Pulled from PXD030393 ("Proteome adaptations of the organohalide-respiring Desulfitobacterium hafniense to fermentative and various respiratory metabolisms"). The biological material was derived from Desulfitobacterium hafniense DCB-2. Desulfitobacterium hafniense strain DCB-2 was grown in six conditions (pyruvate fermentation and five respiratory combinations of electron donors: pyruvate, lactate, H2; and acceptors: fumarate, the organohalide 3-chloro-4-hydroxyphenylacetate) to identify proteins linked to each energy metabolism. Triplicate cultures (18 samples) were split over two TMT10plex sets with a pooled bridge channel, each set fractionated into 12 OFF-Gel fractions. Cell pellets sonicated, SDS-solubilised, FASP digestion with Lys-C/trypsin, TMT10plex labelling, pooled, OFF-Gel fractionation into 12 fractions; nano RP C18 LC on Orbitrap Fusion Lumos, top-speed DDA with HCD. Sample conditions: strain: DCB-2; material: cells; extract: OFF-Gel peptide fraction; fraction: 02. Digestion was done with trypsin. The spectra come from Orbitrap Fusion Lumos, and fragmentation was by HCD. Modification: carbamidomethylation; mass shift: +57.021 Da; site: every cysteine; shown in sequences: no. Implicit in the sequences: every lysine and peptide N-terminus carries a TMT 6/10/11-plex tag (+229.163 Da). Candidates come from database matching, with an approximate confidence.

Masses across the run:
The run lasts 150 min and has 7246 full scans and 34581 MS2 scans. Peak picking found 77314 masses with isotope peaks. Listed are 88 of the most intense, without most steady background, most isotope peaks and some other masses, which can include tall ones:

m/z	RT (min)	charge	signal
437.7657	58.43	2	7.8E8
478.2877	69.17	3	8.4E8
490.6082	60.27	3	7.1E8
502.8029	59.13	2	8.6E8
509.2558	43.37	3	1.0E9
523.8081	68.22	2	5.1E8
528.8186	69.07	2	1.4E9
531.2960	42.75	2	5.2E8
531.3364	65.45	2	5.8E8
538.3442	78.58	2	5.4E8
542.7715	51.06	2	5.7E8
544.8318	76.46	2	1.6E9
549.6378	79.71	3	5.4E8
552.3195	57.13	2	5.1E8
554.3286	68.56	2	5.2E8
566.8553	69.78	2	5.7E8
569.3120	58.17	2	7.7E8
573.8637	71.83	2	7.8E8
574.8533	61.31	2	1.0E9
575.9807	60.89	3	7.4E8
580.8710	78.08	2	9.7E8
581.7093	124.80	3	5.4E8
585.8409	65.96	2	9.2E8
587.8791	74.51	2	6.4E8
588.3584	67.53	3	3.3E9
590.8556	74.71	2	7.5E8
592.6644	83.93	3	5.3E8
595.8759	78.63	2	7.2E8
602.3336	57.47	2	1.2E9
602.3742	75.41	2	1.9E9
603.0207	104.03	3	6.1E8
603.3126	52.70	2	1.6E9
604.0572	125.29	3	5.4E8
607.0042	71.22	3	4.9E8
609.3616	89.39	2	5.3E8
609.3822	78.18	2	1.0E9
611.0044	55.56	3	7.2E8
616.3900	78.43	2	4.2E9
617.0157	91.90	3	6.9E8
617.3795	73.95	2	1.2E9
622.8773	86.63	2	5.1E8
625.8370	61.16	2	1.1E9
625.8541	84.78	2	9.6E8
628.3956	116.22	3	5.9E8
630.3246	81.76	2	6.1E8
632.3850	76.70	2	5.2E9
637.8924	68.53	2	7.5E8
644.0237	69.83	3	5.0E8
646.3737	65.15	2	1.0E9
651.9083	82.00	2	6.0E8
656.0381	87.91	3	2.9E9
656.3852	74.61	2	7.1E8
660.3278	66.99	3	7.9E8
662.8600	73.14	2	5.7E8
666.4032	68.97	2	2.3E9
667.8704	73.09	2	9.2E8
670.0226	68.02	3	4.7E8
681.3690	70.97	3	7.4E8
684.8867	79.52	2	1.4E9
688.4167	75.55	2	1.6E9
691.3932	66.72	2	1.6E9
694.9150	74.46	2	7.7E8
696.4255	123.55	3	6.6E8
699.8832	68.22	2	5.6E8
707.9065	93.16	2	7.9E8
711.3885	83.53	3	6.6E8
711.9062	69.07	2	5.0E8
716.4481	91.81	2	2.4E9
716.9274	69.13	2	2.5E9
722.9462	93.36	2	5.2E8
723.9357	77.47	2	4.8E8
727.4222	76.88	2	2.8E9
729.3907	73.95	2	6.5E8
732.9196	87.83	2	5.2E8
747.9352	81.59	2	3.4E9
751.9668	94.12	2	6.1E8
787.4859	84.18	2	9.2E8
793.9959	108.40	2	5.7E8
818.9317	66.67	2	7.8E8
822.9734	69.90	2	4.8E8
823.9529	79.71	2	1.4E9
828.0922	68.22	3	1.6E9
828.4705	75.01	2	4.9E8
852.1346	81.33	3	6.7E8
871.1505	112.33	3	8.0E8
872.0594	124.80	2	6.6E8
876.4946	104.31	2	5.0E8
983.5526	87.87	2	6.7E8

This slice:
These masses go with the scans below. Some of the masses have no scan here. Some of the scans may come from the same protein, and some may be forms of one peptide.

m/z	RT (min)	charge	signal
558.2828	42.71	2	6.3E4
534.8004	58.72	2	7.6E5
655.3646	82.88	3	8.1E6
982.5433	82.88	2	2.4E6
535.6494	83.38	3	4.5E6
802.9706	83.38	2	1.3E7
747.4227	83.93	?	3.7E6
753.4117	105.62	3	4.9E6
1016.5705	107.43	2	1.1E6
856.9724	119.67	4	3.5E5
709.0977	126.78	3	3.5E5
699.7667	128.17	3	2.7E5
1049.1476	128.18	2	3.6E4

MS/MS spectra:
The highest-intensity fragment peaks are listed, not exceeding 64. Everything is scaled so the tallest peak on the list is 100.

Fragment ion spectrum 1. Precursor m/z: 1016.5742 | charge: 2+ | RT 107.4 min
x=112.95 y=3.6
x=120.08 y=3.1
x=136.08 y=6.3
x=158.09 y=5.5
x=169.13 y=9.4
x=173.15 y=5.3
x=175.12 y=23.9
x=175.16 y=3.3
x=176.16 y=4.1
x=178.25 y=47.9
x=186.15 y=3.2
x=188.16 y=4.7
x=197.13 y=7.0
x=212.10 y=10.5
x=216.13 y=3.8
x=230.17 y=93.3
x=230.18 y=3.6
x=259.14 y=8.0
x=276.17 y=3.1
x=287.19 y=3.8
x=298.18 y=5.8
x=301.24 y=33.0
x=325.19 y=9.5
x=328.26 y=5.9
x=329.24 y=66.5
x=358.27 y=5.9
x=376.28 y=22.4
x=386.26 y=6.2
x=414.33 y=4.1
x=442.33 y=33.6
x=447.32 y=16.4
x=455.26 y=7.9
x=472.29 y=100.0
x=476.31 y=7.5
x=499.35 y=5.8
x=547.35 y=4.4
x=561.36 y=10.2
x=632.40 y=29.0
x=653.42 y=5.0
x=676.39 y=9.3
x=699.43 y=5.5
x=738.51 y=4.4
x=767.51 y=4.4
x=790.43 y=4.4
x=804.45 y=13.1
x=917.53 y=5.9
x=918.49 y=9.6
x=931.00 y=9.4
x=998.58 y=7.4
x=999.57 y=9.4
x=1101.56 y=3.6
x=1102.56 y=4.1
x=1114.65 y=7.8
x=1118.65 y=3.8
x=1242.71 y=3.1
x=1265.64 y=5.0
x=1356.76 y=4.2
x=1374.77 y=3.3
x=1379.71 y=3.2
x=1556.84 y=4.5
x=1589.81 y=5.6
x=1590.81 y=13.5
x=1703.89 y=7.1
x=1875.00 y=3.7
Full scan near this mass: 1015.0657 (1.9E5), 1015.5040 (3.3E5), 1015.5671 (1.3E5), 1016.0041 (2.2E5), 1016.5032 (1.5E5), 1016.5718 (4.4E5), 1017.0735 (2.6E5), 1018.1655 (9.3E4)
Best candidate: VFAENQPVTSIVETIR, probability 85%
Protein: Transport permease protein (Dhaf_1684, B8FPR6)
Matched peaks: F immonium at 120.08, y1-NH3 at 158.09, y1 at 175.12, whole tag at 230.17, int. PVT at 298.18, a1 at 301.24, int. QPV at 325.19, b1 at 329.24, b2 at 476.31, b3 at 547.35, b4 at 676.39, b5 at 790.43, b6 at 918.49, y10 at 1114.65, y11 at 1242.71, y12 at 1356.76, y14 at 1556.84, y15 at 1703.89

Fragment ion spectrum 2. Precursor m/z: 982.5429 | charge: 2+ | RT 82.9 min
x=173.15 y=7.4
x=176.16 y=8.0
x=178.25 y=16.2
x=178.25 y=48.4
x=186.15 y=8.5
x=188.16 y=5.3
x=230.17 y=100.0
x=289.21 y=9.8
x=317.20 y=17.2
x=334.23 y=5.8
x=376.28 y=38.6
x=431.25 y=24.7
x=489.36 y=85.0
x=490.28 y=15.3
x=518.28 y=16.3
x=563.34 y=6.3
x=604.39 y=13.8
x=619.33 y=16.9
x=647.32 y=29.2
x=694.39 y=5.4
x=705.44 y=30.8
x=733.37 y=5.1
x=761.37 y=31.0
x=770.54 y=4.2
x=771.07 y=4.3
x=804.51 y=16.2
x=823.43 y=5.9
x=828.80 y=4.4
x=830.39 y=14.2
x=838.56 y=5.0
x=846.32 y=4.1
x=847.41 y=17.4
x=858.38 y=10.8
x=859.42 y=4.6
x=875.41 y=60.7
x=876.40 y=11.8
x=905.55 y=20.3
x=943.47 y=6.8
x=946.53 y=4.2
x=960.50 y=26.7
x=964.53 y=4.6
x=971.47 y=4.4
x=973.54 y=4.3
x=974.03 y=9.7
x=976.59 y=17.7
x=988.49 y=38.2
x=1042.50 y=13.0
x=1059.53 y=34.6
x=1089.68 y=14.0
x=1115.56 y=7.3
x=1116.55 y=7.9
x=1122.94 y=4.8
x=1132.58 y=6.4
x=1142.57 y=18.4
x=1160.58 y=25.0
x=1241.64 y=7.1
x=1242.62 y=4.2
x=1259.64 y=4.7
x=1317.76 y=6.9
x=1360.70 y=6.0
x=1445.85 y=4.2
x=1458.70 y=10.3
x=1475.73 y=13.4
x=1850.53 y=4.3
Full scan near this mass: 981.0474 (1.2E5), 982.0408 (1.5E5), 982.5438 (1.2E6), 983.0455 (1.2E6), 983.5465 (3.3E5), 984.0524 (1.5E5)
Best candidate: SNSENNLATVTDLK, probability 99%
Protein: Methyl-accepting chemotaxis sensory transducer with Cache sensor (Dhaf_3478, B8FQ35)
Matched peaks: whole tag at 230.17, a1 at 289.21, b1 at 317.20, y1 at 376.28, b2 at 431.25, y2 at 489.36, a3 at 490.28, b3 at 518.28, y3 at 604.39, a4 at 619.33, b4 at 647.32, y4 at 705.44, a5 at 733.37, b5 at 761.37, y5 at 804.51, a6 at 847.41, b6-NH3 at 858.38, b6 at 875.41, y6 at 905.55, a7 at 960.50, b7-NH3 at 971.47, prec-H2O²⁺ at 973.54, prec-NH3²⁺ at 974.03, y7 at 976.59, b7 at 988.49, b8-NH3 at 1042.50, b8 at 1059.53, y8 at 1089.68, a9 at 1132.58, b9-H2O at 1142.57, b9 at 1160.58, b10-H2O at 1241.64, b10-NH3 at 1242.62, b10 at 1259.64, y10 at 1317.76, b11 at 1360.70, b12-NH3 at 1458.70, b12 at 1475.73

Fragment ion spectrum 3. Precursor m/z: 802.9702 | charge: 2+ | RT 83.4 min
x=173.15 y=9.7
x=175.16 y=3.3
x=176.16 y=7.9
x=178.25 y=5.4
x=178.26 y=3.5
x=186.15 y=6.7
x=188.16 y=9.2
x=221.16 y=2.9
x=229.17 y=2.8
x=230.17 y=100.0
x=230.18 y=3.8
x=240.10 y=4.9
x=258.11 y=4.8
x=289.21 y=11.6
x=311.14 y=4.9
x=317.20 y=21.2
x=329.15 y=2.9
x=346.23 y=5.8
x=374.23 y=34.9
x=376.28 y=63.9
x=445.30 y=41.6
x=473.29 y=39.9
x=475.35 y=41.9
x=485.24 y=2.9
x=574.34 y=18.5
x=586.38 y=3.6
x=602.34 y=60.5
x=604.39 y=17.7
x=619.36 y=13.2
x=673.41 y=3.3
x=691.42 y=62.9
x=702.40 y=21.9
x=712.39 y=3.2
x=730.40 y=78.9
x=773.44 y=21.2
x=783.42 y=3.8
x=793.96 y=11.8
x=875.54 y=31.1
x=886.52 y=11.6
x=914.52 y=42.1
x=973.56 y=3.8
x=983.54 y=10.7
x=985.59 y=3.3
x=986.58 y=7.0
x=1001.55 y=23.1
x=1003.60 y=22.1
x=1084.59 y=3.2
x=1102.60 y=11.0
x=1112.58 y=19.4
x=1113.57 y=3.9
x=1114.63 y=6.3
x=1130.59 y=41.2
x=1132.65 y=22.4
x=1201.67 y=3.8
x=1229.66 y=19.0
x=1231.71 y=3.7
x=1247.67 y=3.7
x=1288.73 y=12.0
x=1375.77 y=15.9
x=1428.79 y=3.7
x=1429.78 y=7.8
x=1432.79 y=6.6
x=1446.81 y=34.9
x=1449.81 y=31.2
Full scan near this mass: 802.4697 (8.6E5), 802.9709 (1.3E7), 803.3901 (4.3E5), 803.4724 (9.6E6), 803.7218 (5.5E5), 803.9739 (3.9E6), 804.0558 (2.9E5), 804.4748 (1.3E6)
Best candidate: SGVEQAISEVK, probability 99%
Protein: Methyl-accepting chemotaxis sensory transducer with Cache sensor (Dhaf_3478, B8FQ35)
Matched peaks: whole tag at 230.17, int. EQ-H2O at 240.10, int. EQ at 258.11, a1 at 289.21, int. EQA-H2O at 311.14, b1 at 317.20, int. EQA at 329.15, a2 at 346.23, b2 at 374.23, y1 at 376.28, a3 at 445.30, b3 at 473.29, y2 at 475.35, a4 at 574.34, y3-H2O at 586.38, b4 at 602.34, y3 at 604.39, y4-H2O at 673.41, y4 at 691.42, a5 at 702.40, b5-H2O at 712.39, b5 at 730.40, b6-H2O at 783.42, prec-H2O²⁺ at 793.96, y6 at 875.54, a7 at 886.52, b7 at 914.52, a8 at 973.56, b8-H2O at 983.54, y7-H2O at 985.59, y7-NH3 at 986.58, b8 at 1001.55, y7 at 1003.60, a9 at 1102.60, b9-H2O at 1112.58, b9-NH3 at 1113.57, y8-H2O at 1114.63, b9 at 1130.59, y8 at 1132.65, a10 at 1201.67, b10 at 1229.66, y9 at 1231.71, y10 at 1288.73

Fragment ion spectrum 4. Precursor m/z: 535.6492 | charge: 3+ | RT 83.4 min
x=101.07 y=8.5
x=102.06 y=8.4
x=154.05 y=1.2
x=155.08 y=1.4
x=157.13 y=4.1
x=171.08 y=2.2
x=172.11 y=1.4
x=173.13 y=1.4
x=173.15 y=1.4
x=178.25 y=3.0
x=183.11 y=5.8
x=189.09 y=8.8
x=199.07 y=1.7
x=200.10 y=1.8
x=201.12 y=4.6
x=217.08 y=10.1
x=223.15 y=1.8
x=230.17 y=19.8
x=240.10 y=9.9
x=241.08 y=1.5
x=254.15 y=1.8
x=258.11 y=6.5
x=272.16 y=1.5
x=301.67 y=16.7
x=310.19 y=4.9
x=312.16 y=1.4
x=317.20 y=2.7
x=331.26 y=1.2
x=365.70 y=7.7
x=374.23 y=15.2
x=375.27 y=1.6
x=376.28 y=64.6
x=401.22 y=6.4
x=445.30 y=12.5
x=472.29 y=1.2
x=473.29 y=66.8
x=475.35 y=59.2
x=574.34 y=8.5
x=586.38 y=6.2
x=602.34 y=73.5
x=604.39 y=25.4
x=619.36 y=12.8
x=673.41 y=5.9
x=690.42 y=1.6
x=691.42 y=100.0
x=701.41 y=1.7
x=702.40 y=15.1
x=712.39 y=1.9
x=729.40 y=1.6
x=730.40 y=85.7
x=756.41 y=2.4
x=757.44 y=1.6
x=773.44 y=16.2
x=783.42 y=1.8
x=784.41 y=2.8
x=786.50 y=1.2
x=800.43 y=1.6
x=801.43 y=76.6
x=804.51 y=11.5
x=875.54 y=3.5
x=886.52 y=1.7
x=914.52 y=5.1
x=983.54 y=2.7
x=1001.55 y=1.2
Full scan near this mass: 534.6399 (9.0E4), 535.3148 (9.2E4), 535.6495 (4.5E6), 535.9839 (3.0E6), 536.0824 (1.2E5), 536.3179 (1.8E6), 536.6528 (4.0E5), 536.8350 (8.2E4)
The same neutral mass as scan 3, in a different charge state and at about the same time. Shared peaks include scan 3's b5, b7, b8, y1, y2, y3, y4 and y6.
Best candidate: SGVEQAISEVK, probability 99%
Protein: Methyl-accepting chemotaxis sensory transducer with Cache sensor (Dhaf_3478, B8FQ35)
Matched peaks: Q immonium at 101.07, E immonium at 102.06, int. QA-CO at 172.11, int. IS-CO at 173.13, int. IS-H2O at 183.11, int. SE-CO at 189.09, int. SE-H2O at 199.07, int. QA at 200.10, int. IS at 201.12, int. SE at 217.08, whole tag at 230.17, int. EQ-H2O at 240.10, int. AIS-H2O at 254.15, int. EQ at 258.11, int. AIS at 272.16, b1 at 317.20, b2 at 374.23, y1 at 376.28, a3 at 445.30, b3 at 473.29, y2 at 475.35, a4 at 574.34, y3-H2O at 586.38, b4 at 602.34, y3 at 604.39, y4-H2O at 673.41, y4 at 691.42, a5 at 702.40, b5-H2O at 712.39, b5 at 730.40, a6 at 773.44, b6-H2O at 783.42, b6-NH3 at 784.41, y5-H2O at 786.50, b6 at 801.43, y5 at 804.51, y6 at 875.54, a7 at 886.52, b7 at 914.52, b8-H2O at 983.54, b8 at 1001.55

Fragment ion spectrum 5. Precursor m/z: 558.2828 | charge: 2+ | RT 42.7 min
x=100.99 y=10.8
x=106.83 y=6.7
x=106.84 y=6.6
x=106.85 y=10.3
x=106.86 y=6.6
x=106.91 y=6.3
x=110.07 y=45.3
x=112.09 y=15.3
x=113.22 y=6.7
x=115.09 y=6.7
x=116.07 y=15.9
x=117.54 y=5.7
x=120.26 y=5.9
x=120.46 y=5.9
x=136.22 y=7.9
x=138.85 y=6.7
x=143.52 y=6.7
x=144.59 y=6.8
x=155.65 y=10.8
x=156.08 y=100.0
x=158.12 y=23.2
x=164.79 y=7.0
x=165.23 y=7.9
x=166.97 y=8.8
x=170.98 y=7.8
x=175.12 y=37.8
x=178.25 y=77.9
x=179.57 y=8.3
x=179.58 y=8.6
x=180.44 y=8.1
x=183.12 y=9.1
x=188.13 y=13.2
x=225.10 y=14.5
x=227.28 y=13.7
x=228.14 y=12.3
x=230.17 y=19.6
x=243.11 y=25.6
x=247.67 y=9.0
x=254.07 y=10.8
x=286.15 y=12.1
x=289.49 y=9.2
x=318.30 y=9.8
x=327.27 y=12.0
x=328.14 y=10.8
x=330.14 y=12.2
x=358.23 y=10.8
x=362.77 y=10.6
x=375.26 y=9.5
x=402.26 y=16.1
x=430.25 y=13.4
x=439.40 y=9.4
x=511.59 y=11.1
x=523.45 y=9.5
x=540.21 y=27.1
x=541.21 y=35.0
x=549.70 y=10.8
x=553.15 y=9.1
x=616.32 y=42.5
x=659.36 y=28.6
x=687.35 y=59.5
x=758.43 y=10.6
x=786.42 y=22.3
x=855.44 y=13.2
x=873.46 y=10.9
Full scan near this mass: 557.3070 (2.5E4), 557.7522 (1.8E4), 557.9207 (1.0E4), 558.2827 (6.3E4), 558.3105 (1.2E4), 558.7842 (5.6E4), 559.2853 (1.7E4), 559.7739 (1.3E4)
Best candidate: AEEGAVSSH, probability 99%
Protein: Methyl-accepting chemotaxis sensory transducer with Cache sensor (Dhaf_3478, B8FQ35)
Matched peaks: H immonium at 110.07, y1 at 156.08, y2-H2O at 225.10, int. GAV at 228.14, whole tag at 230.17, y2 at 243.11, y3 at 330.14, a2 at 402.26, b2 at 430.25, b4 at 616.32, a5 at 659.36, b5 at 687.35, a6 at 758.43, b6 at 786.42, b7-H2O at 855.44, b7 at 873.46

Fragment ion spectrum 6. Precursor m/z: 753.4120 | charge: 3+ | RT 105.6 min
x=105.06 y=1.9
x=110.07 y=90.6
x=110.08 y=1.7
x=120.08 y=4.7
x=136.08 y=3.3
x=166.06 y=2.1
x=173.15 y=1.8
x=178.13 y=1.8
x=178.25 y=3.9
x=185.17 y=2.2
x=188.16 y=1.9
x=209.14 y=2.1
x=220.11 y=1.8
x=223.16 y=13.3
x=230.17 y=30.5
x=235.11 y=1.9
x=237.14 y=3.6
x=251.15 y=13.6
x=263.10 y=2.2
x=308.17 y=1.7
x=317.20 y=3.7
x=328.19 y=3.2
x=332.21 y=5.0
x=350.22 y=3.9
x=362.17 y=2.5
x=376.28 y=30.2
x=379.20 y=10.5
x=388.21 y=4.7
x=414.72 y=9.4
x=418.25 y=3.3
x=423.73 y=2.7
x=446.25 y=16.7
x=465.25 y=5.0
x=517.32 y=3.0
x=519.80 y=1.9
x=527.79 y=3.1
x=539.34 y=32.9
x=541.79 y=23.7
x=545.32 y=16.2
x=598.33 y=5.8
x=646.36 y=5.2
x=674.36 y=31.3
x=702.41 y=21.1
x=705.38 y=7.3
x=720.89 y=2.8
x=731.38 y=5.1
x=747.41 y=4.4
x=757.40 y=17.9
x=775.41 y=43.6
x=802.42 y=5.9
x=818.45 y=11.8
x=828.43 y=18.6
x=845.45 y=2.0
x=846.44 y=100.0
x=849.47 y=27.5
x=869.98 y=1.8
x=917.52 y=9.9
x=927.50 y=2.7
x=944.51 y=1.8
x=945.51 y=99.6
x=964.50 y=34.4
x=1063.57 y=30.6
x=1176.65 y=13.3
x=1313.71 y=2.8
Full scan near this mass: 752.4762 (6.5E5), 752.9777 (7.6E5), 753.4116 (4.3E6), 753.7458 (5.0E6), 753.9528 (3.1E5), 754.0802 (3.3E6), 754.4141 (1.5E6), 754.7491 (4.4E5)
Best candidate: SEVETAVHLVDFYYK, probability 99%
Protein: Methyl-accepting chemotaxis sensory transducer with Cache sensor (Dhaf_3478, B8FQ35)
Matched peaks: H immonium at 110.07, F immonium at 120.08, Y immonium at 136.08, int. VH-CO at 209.14, int. HL-CO at 223.16, whole tag at 230.17, int. DF-CO at 235.11, int. VH at 237.14, int. HL at 251.15, int. DF at 263.10, int. AVH at 308.17, b1 at 317.20, int. LVD at 328.19, int. VHL at 350.22, int. VDF at 362.17, y1 at 376.28, a2 at 418.25, b2 at 446.25, int. HLVD at 465.25, a3 at 517.32, y2 at 539.34, b8²⁺ at 541.79, b3 at 545.32, b9²⁺ at 598.33, a4 at 646.36, b4 at 674.36, y3 at 702.41, b11²⁺ at 705.38, prec-H2O³⁺ at 747.41, b5-H2O at 757.40, b5 at 775.41, a6 at 818.45, b6-H2O at 828.43, b6 at 846.44, y4 at 849.47, a7 at 917.52, b7-H2O at 927.50, b7 at 945.51, y5 at 964.50, y6 at 1063.57, y7 at 1176.65, y8 at 1313.71

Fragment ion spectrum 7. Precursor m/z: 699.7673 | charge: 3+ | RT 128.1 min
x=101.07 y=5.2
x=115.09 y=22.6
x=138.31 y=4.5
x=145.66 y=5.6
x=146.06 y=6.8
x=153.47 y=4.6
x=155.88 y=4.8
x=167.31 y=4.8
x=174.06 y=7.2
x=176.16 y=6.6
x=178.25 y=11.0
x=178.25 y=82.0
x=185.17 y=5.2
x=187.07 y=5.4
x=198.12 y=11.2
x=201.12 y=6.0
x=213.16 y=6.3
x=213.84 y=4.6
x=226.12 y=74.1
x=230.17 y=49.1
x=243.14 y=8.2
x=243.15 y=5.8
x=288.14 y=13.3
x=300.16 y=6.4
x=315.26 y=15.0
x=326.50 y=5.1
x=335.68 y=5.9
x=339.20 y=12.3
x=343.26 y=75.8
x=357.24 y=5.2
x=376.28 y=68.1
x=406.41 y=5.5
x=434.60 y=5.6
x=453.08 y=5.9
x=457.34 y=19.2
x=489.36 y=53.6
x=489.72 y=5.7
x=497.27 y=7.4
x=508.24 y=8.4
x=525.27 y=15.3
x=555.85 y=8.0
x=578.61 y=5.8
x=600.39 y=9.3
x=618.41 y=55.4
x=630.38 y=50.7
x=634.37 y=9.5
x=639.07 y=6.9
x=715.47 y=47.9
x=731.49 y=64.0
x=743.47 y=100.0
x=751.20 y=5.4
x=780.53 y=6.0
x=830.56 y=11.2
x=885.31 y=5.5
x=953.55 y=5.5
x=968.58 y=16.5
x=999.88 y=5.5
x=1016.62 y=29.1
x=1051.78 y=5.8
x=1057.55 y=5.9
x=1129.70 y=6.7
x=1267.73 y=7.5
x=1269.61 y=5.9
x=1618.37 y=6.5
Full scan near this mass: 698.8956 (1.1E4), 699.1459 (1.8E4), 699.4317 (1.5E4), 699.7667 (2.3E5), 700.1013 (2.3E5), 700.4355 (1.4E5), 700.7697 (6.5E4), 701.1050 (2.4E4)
Best candidate: IPW[Trp->Kynurenin]IPQLGEVLEIK, probability 90%
Protein: Beta-lactamase domain protein (Dhaf_2788, B8FX93)
Matched peaks: Q immonium at 101.07, int. VL-CO at 185.17, int. GE at 187.07, int. PQ-CO at 198.12, int. VL at 213.16, int. PQ at 226.12, whole tag at 230.17, int. LE at 243.14, int. PW[Trp->Kynurenin] at 288.14, int. LGE at 300.16, a1 at 315.26, int. IPQ at 339.20, b1 at 343.26, y4-H2O²⁺ at 357.24, y1 at 376.28, y2 at 489.36, int. PQLGE at 525.27, y3-H2O at 600.39, y3 at 618.41, b3 at 630.38, a4 at 715.47, y4 at 731.49, b4 at 743.47, y5 at 830.56, b6 at 968.58, y7 at 1016.62, y8 at 1129.70, b9 at 1267.73

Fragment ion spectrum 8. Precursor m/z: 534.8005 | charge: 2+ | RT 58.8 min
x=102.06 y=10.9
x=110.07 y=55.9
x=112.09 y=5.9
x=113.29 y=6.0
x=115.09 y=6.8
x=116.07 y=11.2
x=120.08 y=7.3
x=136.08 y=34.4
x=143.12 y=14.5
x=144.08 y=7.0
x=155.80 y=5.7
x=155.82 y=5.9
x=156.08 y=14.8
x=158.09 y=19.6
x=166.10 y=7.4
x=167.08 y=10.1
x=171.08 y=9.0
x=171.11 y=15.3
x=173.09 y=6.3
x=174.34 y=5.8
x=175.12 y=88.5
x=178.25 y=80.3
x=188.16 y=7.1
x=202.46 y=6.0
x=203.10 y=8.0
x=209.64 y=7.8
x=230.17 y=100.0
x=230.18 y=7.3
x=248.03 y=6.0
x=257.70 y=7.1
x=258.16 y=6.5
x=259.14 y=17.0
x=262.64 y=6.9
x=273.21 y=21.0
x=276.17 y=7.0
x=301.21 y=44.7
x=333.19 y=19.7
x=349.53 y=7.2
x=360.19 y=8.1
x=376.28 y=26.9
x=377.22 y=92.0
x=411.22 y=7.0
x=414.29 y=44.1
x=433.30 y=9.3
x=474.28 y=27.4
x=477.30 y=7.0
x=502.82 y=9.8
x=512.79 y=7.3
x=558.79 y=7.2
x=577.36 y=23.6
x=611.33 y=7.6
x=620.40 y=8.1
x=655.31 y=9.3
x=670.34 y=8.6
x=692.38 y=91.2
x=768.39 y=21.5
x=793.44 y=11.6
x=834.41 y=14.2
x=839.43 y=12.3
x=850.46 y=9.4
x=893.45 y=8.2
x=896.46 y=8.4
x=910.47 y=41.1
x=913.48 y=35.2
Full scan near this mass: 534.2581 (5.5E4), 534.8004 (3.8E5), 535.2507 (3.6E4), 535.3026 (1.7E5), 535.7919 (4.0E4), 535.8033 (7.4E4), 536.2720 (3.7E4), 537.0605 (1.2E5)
Best candidate: AIYDTTR, probability 99%
Protein: Methyl-accepting chemotaxis sensory transducer with Cache sensor (Dhaf_3478, B8FQ35)
Matched peaks: R-NH3 immonium at 112.09, Y immonium at 136.08, y1-NH3 at 158.09, y1 at 175.12, int. TT at 203.10, whole tag at 230.17, y2-H2O at 258.16, y2-NH3 at 259.14, a1 at 273.21, y2 at 276.17, b1 at 301.21, y3-NH3 at 360.19, y3 at 377.22, b2 at 414.29, b3 at 577.36, y5 at 655.31, b4 at 692.38, y6 at 768.39, b5 at 793.44

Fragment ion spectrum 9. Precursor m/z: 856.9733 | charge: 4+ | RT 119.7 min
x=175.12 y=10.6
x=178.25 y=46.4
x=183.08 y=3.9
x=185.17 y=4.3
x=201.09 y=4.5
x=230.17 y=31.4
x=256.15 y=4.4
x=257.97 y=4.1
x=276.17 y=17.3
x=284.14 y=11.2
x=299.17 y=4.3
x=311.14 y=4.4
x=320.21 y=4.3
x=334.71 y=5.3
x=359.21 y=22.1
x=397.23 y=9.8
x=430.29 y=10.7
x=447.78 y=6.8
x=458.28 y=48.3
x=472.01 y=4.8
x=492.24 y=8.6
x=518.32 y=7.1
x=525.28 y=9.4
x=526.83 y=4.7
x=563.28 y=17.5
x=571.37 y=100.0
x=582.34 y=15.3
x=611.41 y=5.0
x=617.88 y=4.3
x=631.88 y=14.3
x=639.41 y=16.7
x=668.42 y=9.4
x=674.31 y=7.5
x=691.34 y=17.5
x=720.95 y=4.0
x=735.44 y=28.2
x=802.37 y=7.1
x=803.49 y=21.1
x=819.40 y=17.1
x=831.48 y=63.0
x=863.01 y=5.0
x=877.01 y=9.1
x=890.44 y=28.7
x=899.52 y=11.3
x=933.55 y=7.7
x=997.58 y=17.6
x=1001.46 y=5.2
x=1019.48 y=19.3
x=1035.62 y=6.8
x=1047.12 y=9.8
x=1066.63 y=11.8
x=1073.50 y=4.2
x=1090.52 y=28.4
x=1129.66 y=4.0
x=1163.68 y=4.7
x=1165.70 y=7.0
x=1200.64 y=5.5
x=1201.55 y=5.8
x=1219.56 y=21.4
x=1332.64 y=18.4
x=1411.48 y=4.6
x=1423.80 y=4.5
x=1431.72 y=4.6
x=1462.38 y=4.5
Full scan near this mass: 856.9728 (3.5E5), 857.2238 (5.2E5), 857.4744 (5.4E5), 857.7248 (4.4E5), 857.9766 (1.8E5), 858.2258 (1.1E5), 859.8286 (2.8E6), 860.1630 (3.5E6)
Best candidate: EVIPYPPSKPWLQVIEAEAQQASETR, probability 99%
Protein: Beta-lactamase domain protein (Dhaf_2788, B8FX93)
Matched peaks: y1 at 175.12, int. EA-H2O at 183.08, int. EA at 201.09, whole tag at 230.17, int. PW-CO at 256.15, y2 at 276.17, int. PW at 284.14, b1 at 359.21, int. PWL at 397.23, a2 at 430.29, b2 at 458.28, y4 at 492.24, int. PWLQ at 525.28, y5 at 563.28, b3 at 571.37, int. PPSK at 639.41, b4 at 668.42, y6-NH3 at 674.31, y6 at 691.34, b9²⁺ at 735.44, y7-NH3 at 802.37, a5 at 803.49, y7 at 819.40, b5 at 831.48, b11²⁺ at 877.01, y8 at 890.44, int. PYPPSK at 899.52, b12²⁺ at 933.55, b13²⁺ at 997.58, y9-H2O at 1001.46, y9 at 1019.48, b14²⁺ at 1047.12, y10-NH3 at 1073.50, y10 at 1090.52, y19²⁺ at 1200.64, y11-H2O at 1201.55, y11 at 1219.56, y12 at 1332.64, y13 at 1431.72

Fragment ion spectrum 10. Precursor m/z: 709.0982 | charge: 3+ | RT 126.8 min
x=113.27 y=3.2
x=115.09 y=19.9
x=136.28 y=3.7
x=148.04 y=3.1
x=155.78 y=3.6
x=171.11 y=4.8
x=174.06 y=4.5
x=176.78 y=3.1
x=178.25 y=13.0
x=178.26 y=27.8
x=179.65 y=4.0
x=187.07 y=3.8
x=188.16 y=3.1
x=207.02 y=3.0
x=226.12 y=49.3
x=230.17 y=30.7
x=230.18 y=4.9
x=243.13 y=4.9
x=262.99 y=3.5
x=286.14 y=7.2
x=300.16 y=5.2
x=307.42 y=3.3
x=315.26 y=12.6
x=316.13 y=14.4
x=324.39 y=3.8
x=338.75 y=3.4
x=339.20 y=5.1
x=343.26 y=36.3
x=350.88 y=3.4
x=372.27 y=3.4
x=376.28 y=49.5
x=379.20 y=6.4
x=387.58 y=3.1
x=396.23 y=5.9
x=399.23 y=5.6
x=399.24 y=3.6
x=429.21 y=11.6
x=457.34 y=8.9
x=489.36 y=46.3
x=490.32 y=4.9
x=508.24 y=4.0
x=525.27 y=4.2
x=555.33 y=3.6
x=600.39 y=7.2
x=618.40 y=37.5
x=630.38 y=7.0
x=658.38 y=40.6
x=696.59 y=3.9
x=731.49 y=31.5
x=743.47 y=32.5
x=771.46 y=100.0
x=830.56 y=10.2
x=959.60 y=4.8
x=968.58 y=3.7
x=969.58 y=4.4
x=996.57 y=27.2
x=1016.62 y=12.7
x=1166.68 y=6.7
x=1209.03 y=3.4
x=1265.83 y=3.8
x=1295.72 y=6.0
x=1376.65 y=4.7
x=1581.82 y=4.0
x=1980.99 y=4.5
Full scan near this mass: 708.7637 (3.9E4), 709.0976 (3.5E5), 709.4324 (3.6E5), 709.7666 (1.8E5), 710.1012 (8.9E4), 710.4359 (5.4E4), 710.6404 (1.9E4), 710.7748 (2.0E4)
Compared with scan 7, this peptide measures about 27.99 Da heavier. Recurring here: scan 7's b1, y1, y2, y3, y4, y5 and y7. Moved by the same mass: scan 7's b3 to 658.38, b4 to 771.46, b6 to 996.57, b9 to 1295.72.
Best candidate: IPW[Dioxidation]IPQLGEVLEIK, probability 90%
Protein: Beta-lactamase domain protein (Dhaf_2788, B8FX93)
Matched peaks: int. LG at 171.11, int. GE at 187.07, int. PQ at 226.12, whole tag at 230.17, int. LE at 243.13, int. GEV at 286.14, int. LGE at 300.16, a1 at 315.26, int. PW[Dioxidation] at 316.13, int. IPQ at 339.20, b1 at 343.26, y1 at 376.28, int. PQLG at 396.23, int. LGEV at 399.23, int. PW[Dioxidation]I at 429.21, y2 at 489.36, int. PQLGE at 525.27, y3-H2O at 600.39, y3 at 618.40, a3 at 630.38, b3 at 658.38, y4 at 731.49, a4 at 743.47, b4 at 771.46, y5 at 830.56, y6 at 959.60, a6 at 968.58, a6 iso1 at 969.58, b6 at 996.57, y7 at 1016.62, b8 at 1166.68, b9 at 1295.72

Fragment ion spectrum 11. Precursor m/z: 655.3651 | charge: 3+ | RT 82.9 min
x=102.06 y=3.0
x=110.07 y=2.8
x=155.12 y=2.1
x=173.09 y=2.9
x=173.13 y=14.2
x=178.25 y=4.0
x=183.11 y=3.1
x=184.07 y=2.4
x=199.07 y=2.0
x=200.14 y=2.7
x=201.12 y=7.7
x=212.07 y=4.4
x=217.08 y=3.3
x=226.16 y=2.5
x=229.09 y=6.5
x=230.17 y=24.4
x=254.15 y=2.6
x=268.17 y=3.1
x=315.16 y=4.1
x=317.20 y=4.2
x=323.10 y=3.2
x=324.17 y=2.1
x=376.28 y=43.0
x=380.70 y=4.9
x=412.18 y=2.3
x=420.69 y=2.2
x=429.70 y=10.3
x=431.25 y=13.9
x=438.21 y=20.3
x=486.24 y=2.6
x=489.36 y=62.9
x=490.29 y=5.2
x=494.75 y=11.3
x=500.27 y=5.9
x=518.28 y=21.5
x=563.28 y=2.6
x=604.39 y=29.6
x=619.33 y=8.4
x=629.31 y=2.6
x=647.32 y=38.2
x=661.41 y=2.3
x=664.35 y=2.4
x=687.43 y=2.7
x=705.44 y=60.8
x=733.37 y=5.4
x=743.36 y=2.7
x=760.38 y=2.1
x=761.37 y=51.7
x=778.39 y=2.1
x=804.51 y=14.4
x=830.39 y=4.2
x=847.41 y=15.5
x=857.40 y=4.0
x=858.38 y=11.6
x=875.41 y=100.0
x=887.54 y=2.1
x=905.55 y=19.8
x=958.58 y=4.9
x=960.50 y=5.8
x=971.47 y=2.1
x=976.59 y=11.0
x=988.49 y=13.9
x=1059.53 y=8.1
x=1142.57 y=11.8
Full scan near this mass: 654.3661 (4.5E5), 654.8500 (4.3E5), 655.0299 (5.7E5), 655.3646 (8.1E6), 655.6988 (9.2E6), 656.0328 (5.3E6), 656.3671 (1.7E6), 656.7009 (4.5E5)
Same neutral mass as scan 2, at another charge and at about the same time. Recurring here: scan 2's b8, y1, y2, y3, y4, y5, y6 and y7.
Best candidate: SNSENNLATVTDLK, probability 99%
Protein: Methyl-accepting chemotaxis sensory transducer with Cache sensor (Dhaf_3478, B8FQ35)
Matched peaks: E immonium at 102.06, int. AT at 173.09, int. TV-CO at 173.13, int. TV-H2O at 183.11, int. SE-H2O at 199.07, int. TV at 201.12, int. SE at 217.08, int. NN at 229.09, whole tag at 230.17, b1 at 317.20, y1 at 376.28, b2 at 431.25, y2 at 489.36, a3 at 490.29, b3-H2O at 500.27, b3 at 518.28, y3 at 604.39, a4 at 619.33, b4-H2O at 629.31, b4 at 647.32, y4-H2O at 687.43, y4 at 705.44, a5 at 733.37, b5-H2O at 743.36, b5 at 761.37, y5 at 804.51, a6 at 847.41, b6-H2O at 857.40, b6-NH3 at 858.38, b6 at 875.41, y6-H2O at 887.54, y6 at 905.55, y7-H2O at 958.58, a7 at 960.50, b7-NH3 at 971.47, y7 at 976.59, b7 at 988.49, b8 at 1059.53, b9-H2O at 1142.57

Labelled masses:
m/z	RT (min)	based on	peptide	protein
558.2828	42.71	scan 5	AEEGAVSSH	Methyl-accepting chemotaxis sensory transducer with Cache sensor (B8FQ35)
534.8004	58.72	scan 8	AIYDTTR	Methyl-accepting chemotaxis sensory transducer with Cache sensor (B8FQ35)
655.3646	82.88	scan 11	SNSENNLATVTDLK	Methyl-accepting chemotaxis sensory transducer with Cache sensor (B8FQ35)
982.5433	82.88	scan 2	SNSENNLATVTDLK	Methyl-accepting chemotaxis sensory transducer with Cache sensor (B8FQ35)
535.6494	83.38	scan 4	SGVEQAISEVK	Methyl-accepting chemotaxis sensory transducer with Cache sensor (B8FQ35)
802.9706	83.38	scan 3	SGVEQAISEVK	Methyl-accepting chemotaxis sensory transducer with Cache sensor (B8FQ35)
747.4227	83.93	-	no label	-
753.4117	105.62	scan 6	SEVETAVHLVDFYYK	Methyl-accepting chemotaxis sensory transducer with Cache sensor (B8FQ35)
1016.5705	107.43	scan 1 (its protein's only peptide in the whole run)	VFAENQPVTSIVETIR	Transport permease protein (B8FPR6) (rests on one peptide)
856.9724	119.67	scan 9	EVIPYPPSKPWLQVIEAEAQQASETR	Beta-lactamase domain protein (B8FX93)
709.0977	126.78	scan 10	IPW[Dioxidation]IPQLGEVLEIK	Beta-lactamase domain protein (B8FX93)
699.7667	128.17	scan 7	IPW[Trp->Kynurenin]IPQLGEVLEIK	Beta-lactamase domain protein (B8FX93)
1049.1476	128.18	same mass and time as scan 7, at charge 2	IPW[Trp->Kynurenin]IPQLGEVLEIK	Beta-lactamase domain protein (B8FX93)

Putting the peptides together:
- Scans 2, 3, 4, 5, 6, 8 and 11: 5 peptides of Methyl-accepting chemotaxis sensory transducer with Cache sensor (Dhaf_3478, B8FQ35). These scans cover residues 56-70, 357-365, 387-404 and 573-586 of its 594 residues.
- Scans 7, 9 and 10: 2 peptides of Beta-lactamase domain protein (Dhaf_2788, B8FX93). These scans cover residues 451-464 and 467-492 of its 570 residues.